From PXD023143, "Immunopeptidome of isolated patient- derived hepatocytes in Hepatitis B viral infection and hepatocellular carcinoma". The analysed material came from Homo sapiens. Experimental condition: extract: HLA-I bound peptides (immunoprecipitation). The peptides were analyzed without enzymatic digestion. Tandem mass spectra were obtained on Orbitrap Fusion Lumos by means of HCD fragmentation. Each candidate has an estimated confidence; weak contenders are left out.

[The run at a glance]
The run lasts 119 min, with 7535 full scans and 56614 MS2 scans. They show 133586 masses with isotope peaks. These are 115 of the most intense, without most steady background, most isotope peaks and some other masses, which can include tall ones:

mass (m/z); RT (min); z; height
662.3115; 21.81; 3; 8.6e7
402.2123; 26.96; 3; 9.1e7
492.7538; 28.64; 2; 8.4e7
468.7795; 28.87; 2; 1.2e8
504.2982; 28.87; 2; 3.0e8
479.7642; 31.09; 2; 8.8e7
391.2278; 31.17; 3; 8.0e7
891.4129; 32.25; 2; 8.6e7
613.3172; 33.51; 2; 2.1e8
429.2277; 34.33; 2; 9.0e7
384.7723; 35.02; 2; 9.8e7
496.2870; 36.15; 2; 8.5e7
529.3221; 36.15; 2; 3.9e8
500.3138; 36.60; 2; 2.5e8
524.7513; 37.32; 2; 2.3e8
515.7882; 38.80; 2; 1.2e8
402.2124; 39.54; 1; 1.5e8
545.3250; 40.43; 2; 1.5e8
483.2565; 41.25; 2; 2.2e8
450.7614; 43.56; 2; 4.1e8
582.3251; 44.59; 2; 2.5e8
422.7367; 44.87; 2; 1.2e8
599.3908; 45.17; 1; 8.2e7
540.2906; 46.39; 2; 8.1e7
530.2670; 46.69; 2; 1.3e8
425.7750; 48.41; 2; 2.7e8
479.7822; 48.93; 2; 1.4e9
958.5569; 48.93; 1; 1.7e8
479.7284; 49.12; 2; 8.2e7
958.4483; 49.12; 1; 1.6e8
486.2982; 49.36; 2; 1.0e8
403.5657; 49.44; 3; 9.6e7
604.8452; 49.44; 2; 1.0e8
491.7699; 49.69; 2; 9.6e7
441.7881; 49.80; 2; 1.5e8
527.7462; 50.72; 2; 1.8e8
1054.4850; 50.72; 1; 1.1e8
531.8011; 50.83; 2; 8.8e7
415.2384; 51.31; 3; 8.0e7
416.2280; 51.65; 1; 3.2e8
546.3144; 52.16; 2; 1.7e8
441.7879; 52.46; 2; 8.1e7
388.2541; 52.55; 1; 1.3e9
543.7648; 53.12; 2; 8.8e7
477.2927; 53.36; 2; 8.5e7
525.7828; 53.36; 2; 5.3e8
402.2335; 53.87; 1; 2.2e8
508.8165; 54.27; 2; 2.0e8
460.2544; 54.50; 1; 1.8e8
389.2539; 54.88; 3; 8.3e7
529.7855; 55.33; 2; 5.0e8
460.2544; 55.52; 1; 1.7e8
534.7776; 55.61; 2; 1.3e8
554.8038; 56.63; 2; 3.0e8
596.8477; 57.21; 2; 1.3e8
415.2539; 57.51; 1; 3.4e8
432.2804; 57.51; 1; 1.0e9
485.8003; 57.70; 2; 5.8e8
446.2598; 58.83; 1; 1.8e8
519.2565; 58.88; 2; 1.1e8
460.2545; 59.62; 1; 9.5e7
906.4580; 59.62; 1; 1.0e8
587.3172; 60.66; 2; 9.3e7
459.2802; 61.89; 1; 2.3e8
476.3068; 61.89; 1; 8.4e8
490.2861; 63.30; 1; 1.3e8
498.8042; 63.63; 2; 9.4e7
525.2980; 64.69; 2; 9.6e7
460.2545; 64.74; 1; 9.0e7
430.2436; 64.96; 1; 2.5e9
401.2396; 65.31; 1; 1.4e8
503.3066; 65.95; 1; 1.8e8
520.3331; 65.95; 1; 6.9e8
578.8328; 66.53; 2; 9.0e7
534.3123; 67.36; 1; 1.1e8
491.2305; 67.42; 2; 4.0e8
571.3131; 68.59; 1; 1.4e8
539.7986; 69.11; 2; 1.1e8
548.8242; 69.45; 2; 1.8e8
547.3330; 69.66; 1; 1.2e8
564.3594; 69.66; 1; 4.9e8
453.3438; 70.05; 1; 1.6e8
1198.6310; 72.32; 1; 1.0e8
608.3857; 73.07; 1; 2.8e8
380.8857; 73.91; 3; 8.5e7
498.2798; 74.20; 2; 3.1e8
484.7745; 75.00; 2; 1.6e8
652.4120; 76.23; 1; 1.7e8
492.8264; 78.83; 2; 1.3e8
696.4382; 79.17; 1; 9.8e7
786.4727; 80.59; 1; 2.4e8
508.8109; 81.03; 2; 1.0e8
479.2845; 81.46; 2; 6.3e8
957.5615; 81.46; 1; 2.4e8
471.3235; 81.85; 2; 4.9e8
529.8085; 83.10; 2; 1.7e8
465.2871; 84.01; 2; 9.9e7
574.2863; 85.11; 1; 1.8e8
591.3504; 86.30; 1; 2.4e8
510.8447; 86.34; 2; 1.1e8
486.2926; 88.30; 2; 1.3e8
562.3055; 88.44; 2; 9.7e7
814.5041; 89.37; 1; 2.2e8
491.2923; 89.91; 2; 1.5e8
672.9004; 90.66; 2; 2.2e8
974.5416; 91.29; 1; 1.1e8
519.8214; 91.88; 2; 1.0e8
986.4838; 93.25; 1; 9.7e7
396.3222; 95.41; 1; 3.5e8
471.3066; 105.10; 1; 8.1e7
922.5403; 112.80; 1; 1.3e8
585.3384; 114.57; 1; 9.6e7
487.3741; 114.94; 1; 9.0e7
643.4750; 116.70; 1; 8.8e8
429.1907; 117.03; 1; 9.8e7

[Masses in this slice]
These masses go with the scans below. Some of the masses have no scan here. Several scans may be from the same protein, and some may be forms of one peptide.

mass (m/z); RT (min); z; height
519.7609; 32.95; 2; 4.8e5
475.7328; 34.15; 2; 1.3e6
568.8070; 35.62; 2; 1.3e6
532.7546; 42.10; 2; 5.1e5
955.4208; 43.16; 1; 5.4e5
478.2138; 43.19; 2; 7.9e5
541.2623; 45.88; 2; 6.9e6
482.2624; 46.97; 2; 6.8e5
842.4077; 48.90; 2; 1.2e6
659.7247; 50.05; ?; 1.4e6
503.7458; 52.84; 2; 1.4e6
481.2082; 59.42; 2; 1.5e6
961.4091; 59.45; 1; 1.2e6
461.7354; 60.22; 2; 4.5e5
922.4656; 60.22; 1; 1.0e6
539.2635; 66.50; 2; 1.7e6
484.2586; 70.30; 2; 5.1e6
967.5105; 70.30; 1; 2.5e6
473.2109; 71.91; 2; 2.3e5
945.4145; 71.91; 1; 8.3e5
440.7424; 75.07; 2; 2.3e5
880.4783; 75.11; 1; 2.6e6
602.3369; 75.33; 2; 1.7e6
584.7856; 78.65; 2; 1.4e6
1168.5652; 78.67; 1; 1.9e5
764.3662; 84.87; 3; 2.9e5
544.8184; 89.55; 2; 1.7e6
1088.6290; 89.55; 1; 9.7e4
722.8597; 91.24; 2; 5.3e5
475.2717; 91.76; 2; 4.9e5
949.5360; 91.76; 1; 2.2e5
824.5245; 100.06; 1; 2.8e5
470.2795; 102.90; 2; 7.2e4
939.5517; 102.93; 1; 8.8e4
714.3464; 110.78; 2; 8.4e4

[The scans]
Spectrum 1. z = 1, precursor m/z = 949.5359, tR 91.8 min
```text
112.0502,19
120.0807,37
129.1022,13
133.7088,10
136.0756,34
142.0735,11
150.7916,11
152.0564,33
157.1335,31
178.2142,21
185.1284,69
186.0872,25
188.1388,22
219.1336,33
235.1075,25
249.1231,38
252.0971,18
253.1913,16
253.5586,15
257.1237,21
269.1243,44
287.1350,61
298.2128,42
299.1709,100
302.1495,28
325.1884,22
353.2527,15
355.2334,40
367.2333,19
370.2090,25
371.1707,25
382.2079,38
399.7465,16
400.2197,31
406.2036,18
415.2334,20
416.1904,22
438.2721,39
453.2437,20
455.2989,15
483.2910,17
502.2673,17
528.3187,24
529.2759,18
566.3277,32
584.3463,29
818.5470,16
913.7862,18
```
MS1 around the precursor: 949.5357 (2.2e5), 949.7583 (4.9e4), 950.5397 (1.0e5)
Assigned peaks: 120.0807 = imm F, 157.1335 = a2, 185.1284 = b2, 219.1336 = y2, 269.1243 = internal GQT-H2O, 287.1350 = internal GQT, 298.2128 = b3, 299.1709 = internal LGQ, 355.2334 = b4, 400.2197 = internal LGQT, 455.2989 = a5, 483.2910 = b5, 566.3277 = b6-H2O
Proposed peptides:
1. ALLGQTFSL | confident, 99%
Protein: SURP and G-patch domain-containing protein 2 (SUGP2, Q8IX01)

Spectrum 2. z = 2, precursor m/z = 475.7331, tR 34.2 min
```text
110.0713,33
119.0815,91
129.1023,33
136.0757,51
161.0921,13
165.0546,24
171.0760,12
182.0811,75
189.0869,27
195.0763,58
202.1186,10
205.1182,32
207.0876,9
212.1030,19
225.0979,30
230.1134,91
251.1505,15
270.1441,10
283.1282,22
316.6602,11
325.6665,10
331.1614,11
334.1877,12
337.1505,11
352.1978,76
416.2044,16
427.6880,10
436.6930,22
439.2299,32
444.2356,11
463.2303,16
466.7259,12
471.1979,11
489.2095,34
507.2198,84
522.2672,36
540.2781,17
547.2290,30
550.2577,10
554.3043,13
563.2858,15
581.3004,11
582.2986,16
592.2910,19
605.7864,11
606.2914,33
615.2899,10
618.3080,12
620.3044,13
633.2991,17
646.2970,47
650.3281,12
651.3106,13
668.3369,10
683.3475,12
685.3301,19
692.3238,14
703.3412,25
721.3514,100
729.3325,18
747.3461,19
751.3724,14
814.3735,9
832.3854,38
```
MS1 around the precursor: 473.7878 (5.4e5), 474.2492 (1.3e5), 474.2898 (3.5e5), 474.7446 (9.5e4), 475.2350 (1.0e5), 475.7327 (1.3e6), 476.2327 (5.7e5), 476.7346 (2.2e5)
Assigned peaks: 110.0713 = imm H, 136.0757 = imm Y, 161.0921 = internal ST-CO, 171.0760 = internal ST-H2O, 182.0811 = y1, 189.0869 = internal ST, 202.1186 = a2, 207.0876 = internal HS-H2O, 212.1030 = b2-H2O, 225.0979 = internal HS, 230.1134 = b2, 251.1505 = internal IH, 283.1282 = y2, 325.6665 = b6-H2O^2+, 331.1614 = b3, 334.1877 = internal TIH-H2O, 352.1978 = internal TIH, 416.2044 = y7-H2O^2+, 439.2299 = internal TIHS, 466.7259 = precursor-H2O^2+, 489.2095 = y4-H2O, 507.2198 = y4, 581.3004 = b5, 620.3044 = y5, 650.3281 = b6-H2O, 651.3106 = b6-NH3, 668.3369 = b6, 703.3412 = y6-H2O, 721.3514 = y6, 751.3724 = b7-H2O, 832.3854 = y7-NH3
Proposed peptides:
1. TQTIHSTY | confident, 99%
Protein: Latent-transforming growth factor beta-binding protein 1 (LTBP1, Q14766)

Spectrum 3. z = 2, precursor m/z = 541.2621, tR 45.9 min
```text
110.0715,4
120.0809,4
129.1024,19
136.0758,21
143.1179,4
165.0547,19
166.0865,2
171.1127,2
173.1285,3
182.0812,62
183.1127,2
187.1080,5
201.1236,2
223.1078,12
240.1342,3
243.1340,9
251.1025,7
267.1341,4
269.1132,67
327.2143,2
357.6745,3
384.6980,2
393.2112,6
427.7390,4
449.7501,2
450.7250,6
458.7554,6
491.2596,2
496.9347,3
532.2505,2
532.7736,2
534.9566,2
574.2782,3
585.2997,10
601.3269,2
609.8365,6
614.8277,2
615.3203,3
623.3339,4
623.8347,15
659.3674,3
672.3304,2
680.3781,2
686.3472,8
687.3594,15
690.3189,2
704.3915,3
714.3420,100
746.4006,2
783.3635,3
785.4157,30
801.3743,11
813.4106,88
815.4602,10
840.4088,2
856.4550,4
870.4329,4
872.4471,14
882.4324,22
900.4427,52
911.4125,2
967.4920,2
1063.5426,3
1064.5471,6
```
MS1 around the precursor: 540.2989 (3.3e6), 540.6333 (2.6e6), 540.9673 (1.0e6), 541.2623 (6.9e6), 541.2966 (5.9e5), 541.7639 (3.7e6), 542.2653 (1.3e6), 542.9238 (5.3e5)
Assigned peaks: 136.0758 = imm Y, 143.1179 = a2, 171.1127 = b2, 182.0812 = y1, 187.1080 = internal VS, 251.1025 = y2-H2O, 269.1132 = y2, 327.2143 = b3, 357.6745 = b6^2+, 450.7250 = b8^2+, 585.2997 = b5, 686.3472 = a6, 714.3420 = b6, 785.4157 = a7, 813.4106 = b7, 872.4471 = a8, 882.4324 = b8-H2O, 900.4427 = b8, 911.4125 = y7
Proposed peptides:
1. GIREEEVSY | confident, 99%
Protein: Exocyst complex component 1 (EXOC1, Q9NV70)

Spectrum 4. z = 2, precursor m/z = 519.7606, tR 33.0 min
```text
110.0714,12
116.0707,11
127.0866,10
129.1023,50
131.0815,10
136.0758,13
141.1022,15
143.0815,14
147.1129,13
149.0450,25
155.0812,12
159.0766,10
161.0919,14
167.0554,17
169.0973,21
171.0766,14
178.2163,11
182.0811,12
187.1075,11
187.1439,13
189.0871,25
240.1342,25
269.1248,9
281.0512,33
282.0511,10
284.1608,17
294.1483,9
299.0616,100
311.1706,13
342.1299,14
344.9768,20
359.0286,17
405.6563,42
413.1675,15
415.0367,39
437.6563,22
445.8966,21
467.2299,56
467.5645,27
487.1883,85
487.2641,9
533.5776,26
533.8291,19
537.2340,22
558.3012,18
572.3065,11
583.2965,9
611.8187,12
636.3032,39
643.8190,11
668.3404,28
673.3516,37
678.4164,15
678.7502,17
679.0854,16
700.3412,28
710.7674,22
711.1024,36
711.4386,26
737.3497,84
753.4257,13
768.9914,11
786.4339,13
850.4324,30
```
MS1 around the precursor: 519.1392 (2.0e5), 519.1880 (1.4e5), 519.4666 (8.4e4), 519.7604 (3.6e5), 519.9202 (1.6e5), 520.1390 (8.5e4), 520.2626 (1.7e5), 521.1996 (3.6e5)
Assigned peaks: 129.1023 = y1-H2O, 147.1129 = y1, 161.0919 = a2, 171.0766 = b2-H2O, 189.0871 = b2, 284.1608 = b3-H2O, 294.1483 = y2, 537.2340 = y4, 572.3065 = y5-CH4SO, 636.3032 = y5, 673.3516 = y6-CH4SO, 737.3497 = y6, 786.4339 = y7-CH4SO, 850.4324 = y7
Proposed peptides:
1. STITVDQM(ox)K | confident, 99%
Protein: Programmed cell death protein 4 (PDCD4, Q53EL6)

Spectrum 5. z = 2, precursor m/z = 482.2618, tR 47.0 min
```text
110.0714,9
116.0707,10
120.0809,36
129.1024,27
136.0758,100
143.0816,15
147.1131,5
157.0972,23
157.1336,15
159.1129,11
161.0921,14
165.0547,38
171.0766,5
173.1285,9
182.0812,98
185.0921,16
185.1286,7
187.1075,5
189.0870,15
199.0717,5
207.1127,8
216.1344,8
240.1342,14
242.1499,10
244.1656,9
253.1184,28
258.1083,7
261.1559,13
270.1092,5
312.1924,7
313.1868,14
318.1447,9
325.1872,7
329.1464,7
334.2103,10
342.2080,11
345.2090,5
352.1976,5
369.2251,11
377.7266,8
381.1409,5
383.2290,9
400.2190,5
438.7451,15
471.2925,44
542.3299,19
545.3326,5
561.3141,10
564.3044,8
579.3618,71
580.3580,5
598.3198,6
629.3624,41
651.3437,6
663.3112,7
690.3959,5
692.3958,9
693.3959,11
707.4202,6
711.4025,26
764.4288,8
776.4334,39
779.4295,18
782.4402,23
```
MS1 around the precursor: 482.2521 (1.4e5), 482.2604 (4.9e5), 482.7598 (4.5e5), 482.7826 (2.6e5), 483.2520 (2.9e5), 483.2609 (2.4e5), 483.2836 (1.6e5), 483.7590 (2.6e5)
Assigned peaks: 136.0758 = imm Y, 157.0972 = a2, 182.0812 = y1, 185.0921 = b2, 240.1342 = b5-H2O^2+, 253.1184 = y2, 312.1924 = internal PTL, 313.1868 = internal PSK, 383.2290 = internal PTLA, 400.2190 = b4, 438.7451 = y8^2+, 564.3044 = y5, 598.3198 = b6, 692.3958 = y6, 693.3959 = b7-H2O, 711.4025 = b7, 764.4288 = b8-H2O, 779.4295 = y7, 782.4402 = b8
Proposed peptides:
1. SPSKPTLAY | confident, 99%
Protein: Centrosomal protein of 57 kDa (CEP57, Q86XR8)
Probably co-isolated: STFSAPLNK (2+, m/z 482.76): 147.1131 = y1, 189.0870 = b2, 261.1559 = y2, 471.2925 = y4, 542.3299 = y5, 629.3624 = y6, 776.4334 = y7

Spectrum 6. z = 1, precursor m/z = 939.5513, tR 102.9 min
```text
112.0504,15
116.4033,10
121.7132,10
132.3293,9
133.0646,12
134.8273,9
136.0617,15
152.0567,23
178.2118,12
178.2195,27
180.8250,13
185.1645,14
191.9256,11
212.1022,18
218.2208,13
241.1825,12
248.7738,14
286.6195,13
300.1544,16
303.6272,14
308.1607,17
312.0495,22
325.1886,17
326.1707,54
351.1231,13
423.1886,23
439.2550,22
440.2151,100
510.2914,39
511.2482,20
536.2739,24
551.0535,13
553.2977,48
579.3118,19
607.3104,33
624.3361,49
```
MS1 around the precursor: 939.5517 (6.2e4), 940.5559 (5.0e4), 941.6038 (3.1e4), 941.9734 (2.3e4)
Assigned peaks: 212.1022 = b2, 300.1544 = internal DLA, 325.1886 = b3, 326.1707 = internal PLD, 423.1886 = b4-NH3, 439.2550 = internal PLDL, 440.2151 = b4, 510.2914 = internal PLDLA, 536.2739 = b5-NH3, 553.2977 = b5, 607.3104 = b6-NH3, 624.3361 = b6
Proposed peptides:
1. NPLDLALAL | confident, 99%
Protein: SURP and G-patch domain-containing protein 2 (SUGP2, Q8IX01)

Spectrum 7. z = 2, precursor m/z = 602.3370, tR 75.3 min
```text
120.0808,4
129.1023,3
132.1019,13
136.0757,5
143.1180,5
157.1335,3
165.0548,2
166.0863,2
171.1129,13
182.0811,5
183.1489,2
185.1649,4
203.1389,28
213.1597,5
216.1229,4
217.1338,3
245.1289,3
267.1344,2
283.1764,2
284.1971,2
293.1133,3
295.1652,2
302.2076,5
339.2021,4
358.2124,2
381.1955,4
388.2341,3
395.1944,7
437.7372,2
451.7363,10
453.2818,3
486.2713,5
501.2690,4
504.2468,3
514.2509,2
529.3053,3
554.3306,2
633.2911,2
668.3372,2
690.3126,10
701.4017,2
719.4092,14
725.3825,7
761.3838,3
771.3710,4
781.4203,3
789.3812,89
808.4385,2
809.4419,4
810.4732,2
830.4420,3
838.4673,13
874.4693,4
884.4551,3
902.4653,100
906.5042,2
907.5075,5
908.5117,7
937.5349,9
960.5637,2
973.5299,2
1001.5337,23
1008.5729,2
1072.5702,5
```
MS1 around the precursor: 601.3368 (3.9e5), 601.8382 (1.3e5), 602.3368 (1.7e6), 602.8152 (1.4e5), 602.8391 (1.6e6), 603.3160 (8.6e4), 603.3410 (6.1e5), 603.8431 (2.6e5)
Assigned peaks: 132.1019 = y1, 143.1180 = internal VA-CO, 171.1129 = internal VA, 185.1649 = internal VI-CO, 203.1389 = y2, 213.1597 = internal VI, 284.1971 = y3-H2O, 302.2076 = y3, 395.1944 = b7^2+, 451.7363 = b8^2+, 501.2690 = b9^2+, 504.2468 = b4, 633.2911 = b5, 690.3126 = b6, 725.3825 = b7-CH4SO, 761.3838 = a7, 771.3710 = b7-H2O, 789.3812 = b7, 838.4673 = b8-CH4SO, 874.4693 = a8, 884.4551 = b8-H2O, 902.4653 = b8, 937.5349 = b9-CH4SO, 1001.5337 = b9, 1008.5729 = b10-CH4SO, 1072.5702 = b10
Proposed peptides:
1. KM(ox)LDEGVIVAL | confident, 99%
Protein: Probable imidazolonepropionase (AMDHD1, Q96NU7)

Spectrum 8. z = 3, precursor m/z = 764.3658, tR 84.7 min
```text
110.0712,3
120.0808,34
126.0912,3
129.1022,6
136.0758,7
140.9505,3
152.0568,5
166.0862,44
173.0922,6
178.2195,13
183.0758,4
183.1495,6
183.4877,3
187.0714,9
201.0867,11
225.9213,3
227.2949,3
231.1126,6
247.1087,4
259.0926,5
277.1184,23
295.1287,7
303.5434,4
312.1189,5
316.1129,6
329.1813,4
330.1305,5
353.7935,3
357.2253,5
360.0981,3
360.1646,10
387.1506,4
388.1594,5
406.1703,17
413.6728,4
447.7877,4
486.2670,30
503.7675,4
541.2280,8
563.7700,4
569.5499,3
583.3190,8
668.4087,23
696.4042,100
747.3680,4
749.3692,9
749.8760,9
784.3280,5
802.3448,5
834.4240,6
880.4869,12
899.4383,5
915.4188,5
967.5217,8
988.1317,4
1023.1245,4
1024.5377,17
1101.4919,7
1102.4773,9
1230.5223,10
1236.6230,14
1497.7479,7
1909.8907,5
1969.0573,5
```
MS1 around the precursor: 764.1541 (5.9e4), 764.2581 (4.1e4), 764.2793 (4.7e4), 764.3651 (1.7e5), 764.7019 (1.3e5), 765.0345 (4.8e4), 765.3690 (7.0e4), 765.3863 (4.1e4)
Assigned peaks: 120.0808 = imm F, 166.0862 = y1, 173.0922 = internal EA-CO, 183.0758 = internal EA-H2O, 187.0714 = internal GE, 201.0867 = internal EA, 259.0926 = internal EE, 277.1184 = y2-H2O, 295.1287 = y2, 312.1189 = internal EEA-H2O, 316.1129 = internal GEE, 330.1305 = internal EEA, 357.2253 = b3, 387.1506 = internal GEEA, 486.2670 = b4, 503.7675 = b10-H2O^2+, 541.2280 = internal PSSGPD, 583.3190 = b5, 668.4087 = a6, 696.4042 = b6, 749.3692 = b15^2+, 749.8760 = b15^2+ isotope, 834.4240 = b17^2+, 880.4869 = b8, 967.5217 = b9, 1024.5377 = b10, 1236.6230 = b12
Proposed peptides:
1. RSLEPLPSSGPDFGGLGEEAEF | confident, 99%
Protein: Sorting and assembly machinery component 50 homolog (SAMM50, Q9Y512)

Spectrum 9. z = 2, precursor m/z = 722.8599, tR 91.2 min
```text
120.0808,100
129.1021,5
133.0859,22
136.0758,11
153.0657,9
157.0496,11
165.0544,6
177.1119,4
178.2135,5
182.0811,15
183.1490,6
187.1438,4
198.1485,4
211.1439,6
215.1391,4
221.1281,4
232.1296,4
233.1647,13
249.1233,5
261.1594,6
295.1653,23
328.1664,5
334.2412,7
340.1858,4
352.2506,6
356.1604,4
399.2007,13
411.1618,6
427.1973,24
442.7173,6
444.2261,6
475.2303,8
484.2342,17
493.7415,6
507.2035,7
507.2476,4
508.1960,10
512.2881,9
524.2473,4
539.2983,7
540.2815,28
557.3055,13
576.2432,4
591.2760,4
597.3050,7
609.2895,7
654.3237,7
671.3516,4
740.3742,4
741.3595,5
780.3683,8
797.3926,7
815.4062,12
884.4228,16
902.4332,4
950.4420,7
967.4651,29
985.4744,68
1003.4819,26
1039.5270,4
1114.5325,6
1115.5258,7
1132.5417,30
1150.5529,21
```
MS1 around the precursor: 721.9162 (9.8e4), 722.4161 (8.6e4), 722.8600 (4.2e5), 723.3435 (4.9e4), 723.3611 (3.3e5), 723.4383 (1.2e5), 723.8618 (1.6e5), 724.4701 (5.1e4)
Assigned peaks: 120.0808 = imm F, 136.0758 = imm Y, 182.0811 = y1, 221.1281 = internal TF-CO, 233.1647 = internal FI-CO, 249.1233 = internal TF, 261.1594 = internal FI, 295.1653 = y2, 356.1604 = b3-NH3, 427.1973 = b4-NH3, 444.2261 = b4, 539.2983 = b5-H2O, 540.2815 = b5-NH3, 557.3055 = b5, 597.3050 = b6-NH3, 654.3237 = b7-NH3, 671.3516 = b7, 740.3742 = b8-H2O, 741.3595 = b8-NH3, 797.3926 = b9-H2O, 815.4062 = b9, 884.4228 = b10-H2O, 902.4332 = b10, 985.4744 = b11-H2O, 1003.4819 = b11, 1132.5417 = b12-H2O, 1150.5529 = b12
Proposed peptides:
1. QPFAIGGSGSTFIY | confident, 99%
Protein: Proteasome subunit beta type-9 (PSMB9, P28065)

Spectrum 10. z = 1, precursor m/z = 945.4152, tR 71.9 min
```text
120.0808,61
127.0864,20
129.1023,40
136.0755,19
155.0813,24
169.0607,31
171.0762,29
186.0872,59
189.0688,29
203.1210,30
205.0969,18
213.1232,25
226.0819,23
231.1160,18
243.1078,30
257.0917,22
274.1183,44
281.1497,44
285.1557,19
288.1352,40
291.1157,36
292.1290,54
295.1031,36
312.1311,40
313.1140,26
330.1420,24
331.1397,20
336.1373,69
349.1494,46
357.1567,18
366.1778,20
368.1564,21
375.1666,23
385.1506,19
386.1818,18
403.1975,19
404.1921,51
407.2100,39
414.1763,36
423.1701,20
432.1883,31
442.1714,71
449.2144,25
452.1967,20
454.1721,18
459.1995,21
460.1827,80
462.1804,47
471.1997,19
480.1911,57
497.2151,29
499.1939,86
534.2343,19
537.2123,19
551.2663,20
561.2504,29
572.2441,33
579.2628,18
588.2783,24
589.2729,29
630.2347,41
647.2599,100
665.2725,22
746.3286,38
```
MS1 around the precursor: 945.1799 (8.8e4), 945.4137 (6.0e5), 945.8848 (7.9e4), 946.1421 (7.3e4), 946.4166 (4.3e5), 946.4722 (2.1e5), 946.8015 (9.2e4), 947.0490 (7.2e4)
Assigned peaks: 120.0808 = imm F, 136.0755 = imm Y, 186.0872 = b2, 243.1078 = b3, 274.1183 = internal GSF-H2O, 281.1497 = y2, 292.1290 = internal GSF, 312.1311 = b4-H2O, 313.1140 = b4-NH3, 330.1420 = b4, 336.1373 = internal FGM, 349.1494 = internal GSFG, 423.1701 = internal SFGM, 459.1995 = b5-H2O, 460.1827 = b5-NH3, 534.2343 = b6, 647.2599 = b7-H2O, 665.2725 = b7, 746.3286 = b8-H2O
Proposed peptides:
1. GQGSFGMVY | confident, 99%
Protein: Insulin receptor (INSR, P06213) (or a close relative)

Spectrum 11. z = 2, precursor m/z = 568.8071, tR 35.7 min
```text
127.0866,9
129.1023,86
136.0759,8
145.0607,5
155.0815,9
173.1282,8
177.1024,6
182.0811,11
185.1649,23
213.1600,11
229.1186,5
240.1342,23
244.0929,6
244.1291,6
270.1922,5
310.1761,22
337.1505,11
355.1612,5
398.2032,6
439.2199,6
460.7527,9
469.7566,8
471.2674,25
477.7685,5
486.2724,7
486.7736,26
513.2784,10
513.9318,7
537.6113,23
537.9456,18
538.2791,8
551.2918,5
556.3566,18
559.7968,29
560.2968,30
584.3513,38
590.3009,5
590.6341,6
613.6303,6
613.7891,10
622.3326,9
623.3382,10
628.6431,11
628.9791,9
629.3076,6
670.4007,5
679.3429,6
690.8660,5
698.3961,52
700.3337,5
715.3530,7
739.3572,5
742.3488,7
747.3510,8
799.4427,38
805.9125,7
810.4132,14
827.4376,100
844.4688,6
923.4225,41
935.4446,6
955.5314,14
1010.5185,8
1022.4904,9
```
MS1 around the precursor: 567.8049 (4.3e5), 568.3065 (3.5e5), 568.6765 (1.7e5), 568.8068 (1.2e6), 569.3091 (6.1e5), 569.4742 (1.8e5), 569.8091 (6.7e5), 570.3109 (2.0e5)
Assigned peaks: 136.0759 = imm Y, 182.0811 = y1, 270.1922 = b2, 310.1761 = y2, 439.2199 = y3, 469.7566 = b8-NH3^2+, 471.2674 = b4, 556.3566 = a5, 559.7968 = precursor-H2O^2+, 560.2968 = precursor-NH3^2+, 584.3513 = b5, 670.4007 = a6, 698.3961 = b6, 799.4427 = a7, 810.4132 = b7-NH3, 827.4376 = b7, 955.5314 = b8
Proposed peptides:
1. RISNINEKY | confident, 99%
Protein: Phosphatidylinositol-3,5-bisphosphate 3-phosphatase MTMR3 (MTMR3, Q13615)

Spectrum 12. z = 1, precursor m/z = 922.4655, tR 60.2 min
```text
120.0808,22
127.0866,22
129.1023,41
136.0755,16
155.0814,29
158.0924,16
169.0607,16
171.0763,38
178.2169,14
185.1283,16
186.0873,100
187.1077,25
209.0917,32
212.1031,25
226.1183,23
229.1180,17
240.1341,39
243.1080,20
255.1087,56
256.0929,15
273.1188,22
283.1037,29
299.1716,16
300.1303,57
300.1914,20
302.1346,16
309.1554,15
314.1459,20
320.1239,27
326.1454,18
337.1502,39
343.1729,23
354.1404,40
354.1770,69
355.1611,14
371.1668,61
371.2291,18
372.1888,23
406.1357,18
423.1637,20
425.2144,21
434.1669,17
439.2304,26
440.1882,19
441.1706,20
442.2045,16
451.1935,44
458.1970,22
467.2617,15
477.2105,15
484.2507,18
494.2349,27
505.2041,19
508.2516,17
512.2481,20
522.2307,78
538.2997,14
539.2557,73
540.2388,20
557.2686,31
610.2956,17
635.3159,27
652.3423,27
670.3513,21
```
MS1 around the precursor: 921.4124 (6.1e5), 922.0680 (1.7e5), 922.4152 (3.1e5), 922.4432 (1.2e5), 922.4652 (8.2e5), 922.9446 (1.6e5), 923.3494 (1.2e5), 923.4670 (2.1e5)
Assigned peaks: 136.0755 = imm Y, 158.0924 = a2, 186.0873 = b2, 255.1087 = internal NAS-H2O, 273.1188 = internal NAS, 300.1303 = b3, 300.1914 = internal SVL, 314.1459 = internal QNA, 343.1729 = a4, 354.1404 = b4-NH3, 371.1668 = b4, 371.2291 = internal ASVL, 372.1888 = internal NASV, 440.1882 = b5-H2O, 441.1706 = b5-NH3, 458.1970 = b5, 539.2557 = b6-H2O, 540.2388 = b6-NH3, 557.2686 = b6, 652.3423 = b7-H2O, 670.3513 = b7
Proposed peptides:
1. GQNASVLAY | confident, 99%
Protein: Kinesin-like protein KIF22 (KIF22, Q14807)

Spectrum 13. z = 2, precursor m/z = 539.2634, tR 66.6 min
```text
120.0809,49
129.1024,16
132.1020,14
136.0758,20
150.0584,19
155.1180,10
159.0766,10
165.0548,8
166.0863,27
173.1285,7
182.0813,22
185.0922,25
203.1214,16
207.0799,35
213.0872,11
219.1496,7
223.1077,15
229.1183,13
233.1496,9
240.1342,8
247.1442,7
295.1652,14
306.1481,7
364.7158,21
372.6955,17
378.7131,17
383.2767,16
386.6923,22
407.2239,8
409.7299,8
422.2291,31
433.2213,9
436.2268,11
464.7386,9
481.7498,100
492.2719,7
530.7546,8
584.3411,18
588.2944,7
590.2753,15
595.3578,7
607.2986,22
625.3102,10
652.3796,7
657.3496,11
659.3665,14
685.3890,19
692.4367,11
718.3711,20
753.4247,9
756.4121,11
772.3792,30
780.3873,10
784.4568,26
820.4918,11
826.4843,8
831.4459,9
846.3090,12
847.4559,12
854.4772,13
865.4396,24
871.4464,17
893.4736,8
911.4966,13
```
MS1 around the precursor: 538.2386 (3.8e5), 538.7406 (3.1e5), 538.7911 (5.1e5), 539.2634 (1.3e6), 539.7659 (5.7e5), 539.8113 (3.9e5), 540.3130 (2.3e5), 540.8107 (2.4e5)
Assigned peaks: 120.0809 = imm F, 150.0584 = y1, 185.0922 = a2, 207.0799 = y2, 213.0872 = b2, 219.1496 = internal FV-CO, 247.1442 = internal FV, 306.1481 = y3, 386.6923 = b6^2+, 433.2213 = y7^2+, 436.2268 = b7^2+, 464.7386 = b8^2+, 481.7498 = y8^2+, 530.7546 = precursor-NH3^2+, 590.2753 = y5, 607.2986 = b5-H2O, 625.3102 = b5, 657.3496 = internal PFKHF, 718.3711 = y6, 772.3792 = b6, 865.4396 = y7, 871.4464 = b7
Proposed peptides:
1. DPFKHFVGM | confident, 99%
Protein: Destrin (DSTN, P60981)
Probably co-isolated: RLLPDGTTGF (2+, m/z 538.79): 166.0863 = y1, 223.1077 = y2, 383.2767 = b3, 595.3578 = b5, 652.3796 = b6, 753.4247 = b7, 854.4772 = b8, 911.4966 = b9

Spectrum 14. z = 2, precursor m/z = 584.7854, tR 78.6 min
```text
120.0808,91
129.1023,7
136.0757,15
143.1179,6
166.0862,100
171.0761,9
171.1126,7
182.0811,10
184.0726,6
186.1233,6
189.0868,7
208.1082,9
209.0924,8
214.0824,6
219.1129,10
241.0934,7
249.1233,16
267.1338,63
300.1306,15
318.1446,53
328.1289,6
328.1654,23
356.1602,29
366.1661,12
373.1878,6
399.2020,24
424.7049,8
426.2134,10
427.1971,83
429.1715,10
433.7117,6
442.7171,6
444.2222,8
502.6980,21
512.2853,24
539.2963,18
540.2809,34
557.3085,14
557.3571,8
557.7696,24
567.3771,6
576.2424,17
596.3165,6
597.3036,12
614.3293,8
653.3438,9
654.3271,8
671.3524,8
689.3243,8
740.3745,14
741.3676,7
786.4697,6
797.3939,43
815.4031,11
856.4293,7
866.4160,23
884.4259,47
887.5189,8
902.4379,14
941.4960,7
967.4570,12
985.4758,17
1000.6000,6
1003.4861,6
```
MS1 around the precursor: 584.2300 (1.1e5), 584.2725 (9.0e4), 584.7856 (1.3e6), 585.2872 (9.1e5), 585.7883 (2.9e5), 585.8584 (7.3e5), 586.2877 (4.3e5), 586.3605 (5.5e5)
Relative to scan 9, the neutral mass is about 276.15 Da lighter. The peaks in common include scan 9's b4, b5, b7, b9, b10 and b11.
Assigned peaks: 120.0808 = imm F, 143.1179 = internal IG-CO, 166.0862 = y1, 171.0761 = internal ST-H2O, 171.1126 = internal IG, 189.0868 = internal ST, 208.1082 = b2-H2O, 209.0924 = b2-NH3, 219.1129 = internal FA, 249.1233 = y2-H2O, 267.1338 = y2, 356.1602 = b3-NH3, 373.1878 = b3, 426.2134 = b4-H2O, 427.1971 = b4-NH3, 444.2222 = b4, 539.2963 = b5-H2O, 540.2809 = b5-NH3, 557.3085 = b5, 596.3165 = b6-H2O, 597.3036 = b6-NH3, 614.3293 = b6, 653.3438 = b7-H2O, 654.3271 = b7-NH3, 671.3524 = b7, 740.3745 = b8-H2O, 797.3939 = b9-H2O, 815.4031 = b9, 884.4259 = b10-H2O, 902.4379 = b10, 985.4758 = b11-H2O, 1003.4861 = b11
Proposed peptides:
1. QPFAIGGSGSTF | confident, 99%
Protein: Proteasome subunit beta type-9 (PSMB9, P28065)

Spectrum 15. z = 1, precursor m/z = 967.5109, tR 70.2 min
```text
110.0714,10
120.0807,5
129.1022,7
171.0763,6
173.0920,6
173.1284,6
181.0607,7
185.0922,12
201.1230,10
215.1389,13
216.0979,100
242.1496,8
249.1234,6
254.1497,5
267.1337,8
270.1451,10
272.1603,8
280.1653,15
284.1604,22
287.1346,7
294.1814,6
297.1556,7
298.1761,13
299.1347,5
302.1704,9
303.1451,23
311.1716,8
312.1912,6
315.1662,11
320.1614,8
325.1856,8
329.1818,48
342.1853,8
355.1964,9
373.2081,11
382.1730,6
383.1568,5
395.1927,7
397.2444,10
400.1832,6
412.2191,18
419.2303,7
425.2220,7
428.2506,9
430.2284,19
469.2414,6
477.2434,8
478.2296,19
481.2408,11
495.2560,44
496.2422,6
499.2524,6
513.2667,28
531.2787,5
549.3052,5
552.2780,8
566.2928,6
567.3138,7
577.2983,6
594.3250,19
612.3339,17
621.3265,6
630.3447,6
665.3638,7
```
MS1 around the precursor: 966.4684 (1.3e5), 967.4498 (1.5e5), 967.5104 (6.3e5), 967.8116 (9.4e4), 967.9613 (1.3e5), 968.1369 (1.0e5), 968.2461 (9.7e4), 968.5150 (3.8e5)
Assigned peaks: 120.0807 = imm F, 216.0979 = b2, 249.1234 = y2-H2O, 254.1497 = internal TVA-H2O, 267.1337 = y2, 272.1603 = internal TVA, 284.1604 = internal TTV-H2O, 302.1704 = internal TTV, 320.1614 = y3-H2O, 329.1818 = b3, 373.2081 = internal TTVA, 412.2191 = b4-H2O, 419.2303 = y4-H2O, 430.2284 = b4, 513.2667 = b5-H2O, 531.2787 = b5, 612.3339 = b6-H2O, 621.3265 = y6-H2O, 630.3447 = b6
Proposed peptides:
1. SQITTVATF | confident, 99%
Protein: Di-N-acetylchitobiase (CTBS, Q01459)

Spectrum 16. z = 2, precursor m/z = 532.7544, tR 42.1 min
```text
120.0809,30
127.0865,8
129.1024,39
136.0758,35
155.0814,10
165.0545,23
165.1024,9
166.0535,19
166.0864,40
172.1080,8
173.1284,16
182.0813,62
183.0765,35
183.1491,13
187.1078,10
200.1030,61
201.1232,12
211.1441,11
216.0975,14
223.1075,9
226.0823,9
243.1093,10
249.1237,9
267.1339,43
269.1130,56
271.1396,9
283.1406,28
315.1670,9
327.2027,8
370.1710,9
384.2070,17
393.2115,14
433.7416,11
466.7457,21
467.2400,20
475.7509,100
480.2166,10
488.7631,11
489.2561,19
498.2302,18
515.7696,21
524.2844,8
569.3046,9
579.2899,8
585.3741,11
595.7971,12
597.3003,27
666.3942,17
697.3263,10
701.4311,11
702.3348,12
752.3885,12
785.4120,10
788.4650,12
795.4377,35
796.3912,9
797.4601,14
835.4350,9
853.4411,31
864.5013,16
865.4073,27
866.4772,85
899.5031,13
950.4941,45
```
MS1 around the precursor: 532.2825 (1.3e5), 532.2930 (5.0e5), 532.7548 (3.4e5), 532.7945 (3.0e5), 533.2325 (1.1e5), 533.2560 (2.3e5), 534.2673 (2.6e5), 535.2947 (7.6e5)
Assigned peaks: 136.0758 = imm Y, 172.1080 = a2, 182.0813 = y1, 183.0765 = b2-NH3, 200.1030 = b2, 269.1130 = y2, 283.1406 = internal QPG, 315.1670 = internal SQV, 370.1710 = internal PGQS, 498.2302 = internal PGQSQ, 597.3003 = internal PGQSQV, 697.3263 = b7, 796.3912 = b8, 865.4073 = y8
Proposed peptides:
1. AQPGQSQVSY | probable, 90%
Protein: Latent-transforming growth factor beta-binding protein 1 (LTBP1, Q14766)

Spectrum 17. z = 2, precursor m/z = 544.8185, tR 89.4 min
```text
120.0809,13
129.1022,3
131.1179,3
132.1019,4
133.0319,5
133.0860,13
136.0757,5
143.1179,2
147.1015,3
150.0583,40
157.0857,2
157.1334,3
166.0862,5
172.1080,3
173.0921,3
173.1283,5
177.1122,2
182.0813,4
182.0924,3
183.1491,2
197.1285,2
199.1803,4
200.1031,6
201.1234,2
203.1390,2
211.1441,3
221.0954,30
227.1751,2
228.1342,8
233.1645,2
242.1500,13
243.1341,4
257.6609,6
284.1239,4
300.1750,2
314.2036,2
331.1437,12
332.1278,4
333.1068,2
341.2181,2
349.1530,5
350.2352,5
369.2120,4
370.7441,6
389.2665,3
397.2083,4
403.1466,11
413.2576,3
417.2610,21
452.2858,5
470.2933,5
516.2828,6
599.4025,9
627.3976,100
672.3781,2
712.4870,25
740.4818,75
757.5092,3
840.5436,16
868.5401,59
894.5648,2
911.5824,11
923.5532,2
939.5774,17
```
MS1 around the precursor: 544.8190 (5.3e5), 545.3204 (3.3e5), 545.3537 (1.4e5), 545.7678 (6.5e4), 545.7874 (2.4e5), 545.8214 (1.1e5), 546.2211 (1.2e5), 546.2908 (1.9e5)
Assigned peaks: 120.0809 = imm F, 150.0583 = y1, 172.1080 = internal QA-CO, 183.1491 = internal PL-CO, 199.1803 = internal LI-CO, 200.1031 = internal QA, 211.1441 = internal PL, 221.0954 = y2, 227.1751 = internal LI, 242.1500 = internal IQ, 257.6609 = b4^2+, 314.2036 = b5^2+, 331.1437 = y3-H2O, 332.1278 = y3-NH3, 349.1530 = y3, 370.7441 = b6^2+, 389.2665 = a3, 417.2610 = b3, 452.2858 = internal PLIQ, 470.2933 = b8^2+, 599.4025 = a5, 627.3976 = b5, 672.3781 = y6, 712.4870 = a6, 740.4818 = b6, 840.5436 = a7, 868.5401 = b7, 911.5824 = a8, 939.5774 = b8
Proposed peptides:
1. RLFPLIQAM | confident, 99%
Protein: Polyadenylate-binding protein 1 (PABPC1, P11940) (or a close relative)

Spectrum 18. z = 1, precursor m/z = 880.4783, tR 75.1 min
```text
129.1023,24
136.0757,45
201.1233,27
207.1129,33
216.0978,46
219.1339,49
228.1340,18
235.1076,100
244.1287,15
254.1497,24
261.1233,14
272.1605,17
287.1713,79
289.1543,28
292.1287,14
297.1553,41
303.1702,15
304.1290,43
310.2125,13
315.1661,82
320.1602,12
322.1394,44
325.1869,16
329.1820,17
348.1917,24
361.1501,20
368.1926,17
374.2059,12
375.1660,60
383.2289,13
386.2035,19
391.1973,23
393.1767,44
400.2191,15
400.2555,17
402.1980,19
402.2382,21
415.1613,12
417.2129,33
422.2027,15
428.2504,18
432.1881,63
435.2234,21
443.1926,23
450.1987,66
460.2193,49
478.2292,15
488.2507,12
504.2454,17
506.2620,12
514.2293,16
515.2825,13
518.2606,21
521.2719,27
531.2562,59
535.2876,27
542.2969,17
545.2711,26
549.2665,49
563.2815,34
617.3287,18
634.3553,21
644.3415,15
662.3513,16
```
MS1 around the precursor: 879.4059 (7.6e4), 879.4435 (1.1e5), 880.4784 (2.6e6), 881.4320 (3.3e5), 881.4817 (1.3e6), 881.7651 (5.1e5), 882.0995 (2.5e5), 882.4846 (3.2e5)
Assigned peaks: 136.0757 = imm Y, 201.1233 = y2-H2O, 207.1129 = a2, 216.0978 = internal SAG, 219.1339 = y2, 228.1340 = internal AGV, 235.1076 = b2, 244.1287 = internal GVS, 254.1497 = internal AIS-H2O, 272.1605 = internal AIS, 315.1661 = internal SAGV, 329.1820 = internal ISAG, 348.1917 = b3, 417.2129 = b4-H2O, 428.2504 = y5-H2O, 435.2234 = b4, 488.2507 = b5-H2O, 506.2620 = b5, 515.2825 = y6-H2O, 535.2876 = a6, 545.2711 = b6-H2O, 563.2815 = b6, 634.3553 = a7, 644.3415 = b7-H2O, 662.3513 = b7
Proposed peptides:
1. YAISAGVSL | confident, 99%
Protein: Protein LSM12 (LSM12, Q3MHD2)

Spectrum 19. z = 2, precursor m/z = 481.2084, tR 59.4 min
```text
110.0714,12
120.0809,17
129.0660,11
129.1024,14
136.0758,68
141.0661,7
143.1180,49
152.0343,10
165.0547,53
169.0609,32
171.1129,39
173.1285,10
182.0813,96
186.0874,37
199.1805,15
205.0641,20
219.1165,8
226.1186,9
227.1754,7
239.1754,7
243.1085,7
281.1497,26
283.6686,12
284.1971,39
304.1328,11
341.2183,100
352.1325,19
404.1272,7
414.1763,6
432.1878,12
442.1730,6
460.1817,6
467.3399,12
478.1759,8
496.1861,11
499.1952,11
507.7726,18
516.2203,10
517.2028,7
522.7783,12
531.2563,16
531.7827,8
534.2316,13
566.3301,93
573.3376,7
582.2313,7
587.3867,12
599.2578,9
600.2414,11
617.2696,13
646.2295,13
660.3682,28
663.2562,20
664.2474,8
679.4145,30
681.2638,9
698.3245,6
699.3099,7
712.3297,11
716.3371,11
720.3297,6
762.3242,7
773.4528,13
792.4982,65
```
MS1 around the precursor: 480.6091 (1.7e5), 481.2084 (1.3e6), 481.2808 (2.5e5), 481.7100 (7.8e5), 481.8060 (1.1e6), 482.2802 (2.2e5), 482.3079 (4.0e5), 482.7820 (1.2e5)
Relative to scan 10, this peptide measures about 15.99 Da heavier. The peaks in common include scan 10's b2, b3, b6 and y2. Shifted by that mass: that scan's b7 to 681.2638.
Assigned peaks: 120.0809 = imm F, 136.0758 = imm Y, 169.0609 = b2-NH3, 182.0813 = y1, 186.0874 = b2, 243.1085 = b3, 281.1497 = y2, 304.1328 = internal GM(ox)V, 352.1325 = internal FGM(ox), 460.1817 = b5-NH3, 516.2203 = b6-H2O, 517.2028 = b6-NH3, 534.2316 = b6, 617.2696 = b7-CH4SO, 663.2562 = b7-H2O, 681.2638 = b7, 712.3297 = y7-CH4SO, 716.3371 = b8-CH4SO, 762.3242 = b8-H2O
Proposed peptides:
1. GQGSFGM(ox)VY | confident, 98%
Protein: Insulin receptor (INSR, P06213) (or a close relative)

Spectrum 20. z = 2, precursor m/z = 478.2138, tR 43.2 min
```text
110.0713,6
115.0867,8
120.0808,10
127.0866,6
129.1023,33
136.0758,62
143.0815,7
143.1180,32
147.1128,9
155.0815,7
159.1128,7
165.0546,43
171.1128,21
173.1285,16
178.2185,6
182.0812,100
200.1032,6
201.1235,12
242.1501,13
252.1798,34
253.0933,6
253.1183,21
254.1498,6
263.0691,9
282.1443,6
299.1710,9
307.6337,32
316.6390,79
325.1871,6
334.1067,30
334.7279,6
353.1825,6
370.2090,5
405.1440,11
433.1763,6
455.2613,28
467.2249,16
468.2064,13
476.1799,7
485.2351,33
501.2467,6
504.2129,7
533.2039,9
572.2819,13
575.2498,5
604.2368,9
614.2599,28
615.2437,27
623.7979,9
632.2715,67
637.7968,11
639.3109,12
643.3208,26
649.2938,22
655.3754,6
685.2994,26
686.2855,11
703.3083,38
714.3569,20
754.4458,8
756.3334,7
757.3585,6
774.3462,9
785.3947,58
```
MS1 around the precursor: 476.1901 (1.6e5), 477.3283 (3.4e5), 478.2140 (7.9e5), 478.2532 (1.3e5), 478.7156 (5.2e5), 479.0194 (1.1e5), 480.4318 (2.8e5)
Assigned peaks: 115.0867 = internal AA-CO, 136.0758 = imm Y, 143.0815 = internal AA, 143.1180 = internal AV-CO, 171.1128 = internal AV, 182.0812 = y1, 200.1032 = b2, 242.1501 = internal AVA, 253.1183 = y2, 263.0691 = internal DM(ox), 282.1443 = b3-NH3, 299.1710 = b3, 334.1067 = internal ADM(ox), 353.1825 = b4-NH3, 370.2090 = b4, 405.1440 = internal ADM(ox)A, 433.1763 = internal VADM(ox), 467.2249 = b5-H2O, 468.2064 = b5-NH3, 485.2351 = b5, 614.2599 = b6-H2O, 615.2437 = b6-NH3, 632.2715 = b6, 639.3109 = b7-CH4SO, 685.2994 = b7-H2O, 686.2855 = b7-NH3, 703.3083 = b7, 774.3462 = b8
Proposed peptides:
1. QAVADM(ox)AAY | confident, 99%
Protein: Proteasome subunit beta type-9 (PSMB9, P28065)

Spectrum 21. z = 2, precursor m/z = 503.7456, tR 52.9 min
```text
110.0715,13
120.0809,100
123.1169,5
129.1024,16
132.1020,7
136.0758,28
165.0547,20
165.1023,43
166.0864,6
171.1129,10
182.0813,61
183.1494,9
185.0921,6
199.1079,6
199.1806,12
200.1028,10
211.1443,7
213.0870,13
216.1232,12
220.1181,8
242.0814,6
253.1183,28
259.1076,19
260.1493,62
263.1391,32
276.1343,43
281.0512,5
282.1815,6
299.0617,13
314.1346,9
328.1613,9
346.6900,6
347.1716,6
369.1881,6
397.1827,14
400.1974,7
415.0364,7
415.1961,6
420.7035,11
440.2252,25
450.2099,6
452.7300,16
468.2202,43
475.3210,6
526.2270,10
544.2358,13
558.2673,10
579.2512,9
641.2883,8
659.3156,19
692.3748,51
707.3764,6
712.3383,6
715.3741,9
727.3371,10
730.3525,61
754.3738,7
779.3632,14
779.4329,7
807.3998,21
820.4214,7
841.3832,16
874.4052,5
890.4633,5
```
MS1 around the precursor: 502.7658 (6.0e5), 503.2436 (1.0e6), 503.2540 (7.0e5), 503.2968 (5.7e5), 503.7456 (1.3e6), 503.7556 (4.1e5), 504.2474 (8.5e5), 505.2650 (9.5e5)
Assigned peaks: 136.0758 = imm Y, 182.0813 = y1, 200.1028 = b2, 253.1183 = y2, 328.1613 = b3, 397.1827 = b4-H2O, 415.1961 = b4, 526.2270 = b5-H2O, 544.2358 = b5, 641.2883 = b6, 754.3738 = b7
Proposed peptides:
1. AQQSEPIAY | confident, 99%
Protein: Sodium-dependent lysophosphatidylcholine symporter 1 (MFSD2A, Q8NA29)

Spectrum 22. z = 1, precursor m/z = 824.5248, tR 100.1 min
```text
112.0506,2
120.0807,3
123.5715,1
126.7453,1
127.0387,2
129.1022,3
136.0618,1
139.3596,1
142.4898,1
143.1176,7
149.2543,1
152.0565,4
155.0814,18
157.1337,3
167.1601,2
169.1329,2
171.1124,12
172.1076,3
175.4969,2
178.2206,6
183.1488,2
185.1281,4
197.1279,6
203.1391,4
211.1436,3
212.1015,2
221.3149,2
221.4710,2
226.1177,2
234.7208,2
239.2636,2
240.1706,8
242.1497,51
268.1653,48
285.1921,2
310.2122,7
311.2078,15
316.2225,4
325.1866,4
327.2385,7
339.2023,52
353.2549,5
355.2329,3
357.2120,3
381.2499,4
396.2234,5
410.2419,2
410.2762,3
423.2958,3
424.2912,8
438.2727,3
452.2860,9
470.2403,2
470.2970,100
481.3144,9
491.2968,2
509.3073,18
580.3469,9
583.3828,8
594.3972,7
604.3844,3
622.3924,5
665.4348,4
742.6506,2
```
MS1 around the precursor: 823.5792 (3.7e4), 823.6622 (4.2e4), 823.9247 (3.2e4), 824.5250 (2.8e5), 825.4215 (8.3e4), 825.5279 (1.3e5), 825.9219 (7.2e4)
Assigned peaks: 143.1176 = a2, 155.0814 = internal PG, 171.1124 = b2, 183.1488 = internal LP-CO, 185.1281 = y2-H2O, 203.1391 = y2, 211.1436 = internal LP, 242.1497 = b3, 268.1653 = internal LPG, 316.2225 = y3, 327.2385 = a4, 339.2023 = internal ALPG, 355.2329 = b4, 381.2499 = internal LPGL, 424.2912 = a5, 452.2860 = b5, 470.2970 = y5, 481.3144 = a6, 491.2968 = b6-H2O, 509.3073 = b6, 583.3828 = y6, 594.3972 = a7, 604.3844 = b7-H2O, 622.3924 = b7
Proposed peptides:
1. GLALPGLAL | probable, 95%
Protein: Antigen peptide transporter 1 (TAP1, Q03518)

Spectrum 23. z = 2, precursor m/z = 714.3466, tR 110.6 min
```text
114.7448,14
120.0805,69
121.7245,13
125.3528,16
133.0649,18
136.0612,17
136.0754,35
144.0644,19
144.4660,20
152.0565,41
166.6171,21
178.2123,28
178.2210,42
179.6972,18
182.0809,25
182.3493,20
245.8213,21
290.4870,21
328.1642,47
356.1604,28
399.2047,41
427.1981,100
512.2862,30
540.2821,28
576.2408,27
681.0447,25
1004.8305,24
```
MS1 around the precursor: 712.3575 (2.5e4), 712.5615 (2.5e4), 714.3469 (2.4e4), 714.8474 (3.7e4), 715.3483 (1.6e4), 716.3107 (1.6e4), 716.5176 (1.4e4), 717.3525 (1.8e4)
Against scan 9, this peptide measures about 17.03 Da lighter. The peaks in common include that scan's y1. Shifted by that mass: that scan's b4 to 427.1981, b5 to 540.2821.
Assigned peaks: 120.0805 = imm F, 136.0754 = imm Y, 182.0809 = y1, 328.1642 = a3, 356.1604 = b3, 399.2047 = a4, 427.1981 = b4, 512.2862 = a5, 540.2821 = b5
Proposed peptides:
1. (pyro)-QPFAIGGSGSTFIY | probable, 90%
Protein: Proteasome subunit beta type-9 (PSMB9, P28065)

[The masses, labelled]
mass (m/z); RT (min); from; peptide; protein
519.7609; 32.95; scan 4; STITVDQM(ox)K; PDCD4
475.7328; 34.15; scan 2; TQTIHSTY; LTBP1
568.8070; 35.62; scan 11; RISNINEKY; MTMR3
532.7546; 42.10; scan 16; AQPGQSQVSY; LTBP1
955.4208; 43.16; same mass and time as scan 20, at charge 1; QAVADM(ox)AAY; PSMB9
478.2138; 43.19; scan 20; QAVADM(ox)AAY; PSMB9
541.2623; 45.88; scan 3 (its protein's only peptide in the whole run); GIREEEVSY; EXOC1 (rests on one peptide)
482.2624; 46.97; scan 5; SPSKPTLAY; CEP57
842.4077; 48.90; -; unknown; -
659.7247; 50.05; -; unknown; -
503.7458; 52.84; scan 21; AQQSEPIAY; MFSD2A
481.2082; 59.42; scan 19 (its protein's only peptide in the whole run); GQGSFGM(ox)VY; INSR (or a close relative) (rests on one peptide)
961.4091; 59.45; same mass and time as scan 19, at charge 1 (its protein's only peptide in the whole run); GQGSFGM(ox)VY; INSR (or a close relative) (rests on one peptide)
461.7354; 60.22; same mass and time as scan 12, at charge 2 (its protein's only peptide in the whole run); GQNASVLAY; KIF22 (rests on one peptide)
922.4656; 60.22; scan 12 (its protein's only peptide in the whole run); GQNASVLAY; KIF22 (rests on one peptide)
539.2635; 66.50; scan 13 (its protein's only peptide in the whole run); DPFKHFVGM; DSTN (rests on one peptide)
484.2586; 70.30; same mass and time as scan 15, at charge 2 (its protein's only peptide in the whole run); SQITTVATF; CTBS (rests on one peptide)
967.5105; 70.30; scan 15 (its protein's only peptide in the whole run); SQITTVATF; CTBS (rests on one peptide)
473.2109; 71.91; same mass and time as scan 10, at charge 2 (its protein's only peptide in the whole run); GQGSFGMVY; INSR (or a close relative) (rests on one peptide)
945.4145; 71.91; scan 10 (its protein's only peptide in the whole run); GQGSFGMVY; INSR (or a close relative) (rests on one peptide)
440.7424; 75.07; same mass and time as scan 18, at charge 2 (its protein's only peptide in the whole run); YAISAGVSL; LSM12 (rests on one peptide)
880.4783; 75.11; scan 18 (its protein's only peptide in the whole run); YAISAGVSL; LSM12 (rests on one peptide)
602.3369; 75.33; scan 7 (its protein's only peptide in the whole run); KM(ox)LDEGVIVAL; AMDHD1 (rests on one peptide)
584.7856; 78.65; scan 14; QPFAIGGSGSTF; PSMB9
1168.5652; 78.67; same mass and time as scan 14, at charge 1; QPFAIGGSGSTF; PSMB9
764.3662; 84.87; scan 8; RSLEPLPSSGPDFGGLGEEAEF; SAMM50
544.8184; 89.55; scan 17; RLFPLIQAM; PABPC1 (or a close relative)
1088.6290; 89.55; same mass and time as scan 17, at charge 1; RLFPLIQAM; PABPC1 (or a close relative)
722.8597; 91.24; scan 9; QPFAIGGSGSTFIY; PSMB9
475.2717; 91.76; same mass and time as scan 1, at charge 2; ALLGQTFSL; SUGP2
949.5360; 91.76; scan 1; ALLGQTFSL; SUGP2
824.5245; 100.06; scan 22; GLALPGLAL; TAP1
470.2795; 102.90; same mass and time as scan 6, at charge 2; NPLDLALAL; SUGP2
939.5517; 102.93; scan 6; NPLDLALAL; SUGP2
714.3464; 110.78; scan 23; (pyro)-QPFAIGGSGSTFIY; PSMB9

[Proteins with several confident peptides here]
- Scans 1 and 6: 2 peptides of SURP and G-patch domain-containing protein 2 (SUGP2, Q8IX01). These scans cover residues 461-469 and 481-489 of its 1082 residues.
- Scans 2 and 16: 2 peptides of Latent-transforming growth factor beta-binding protein 1 (LTBP1, Q14766). These scans cover residues 514-523 and 531-538 of its 1721 residues.
- Scans 9, 14, 20 and 23: 3 peptides of Proteasome subunit beta type-9 (PSMB9, P28065). These scans cover residues 73-81 and 142-155 of its 219 residues.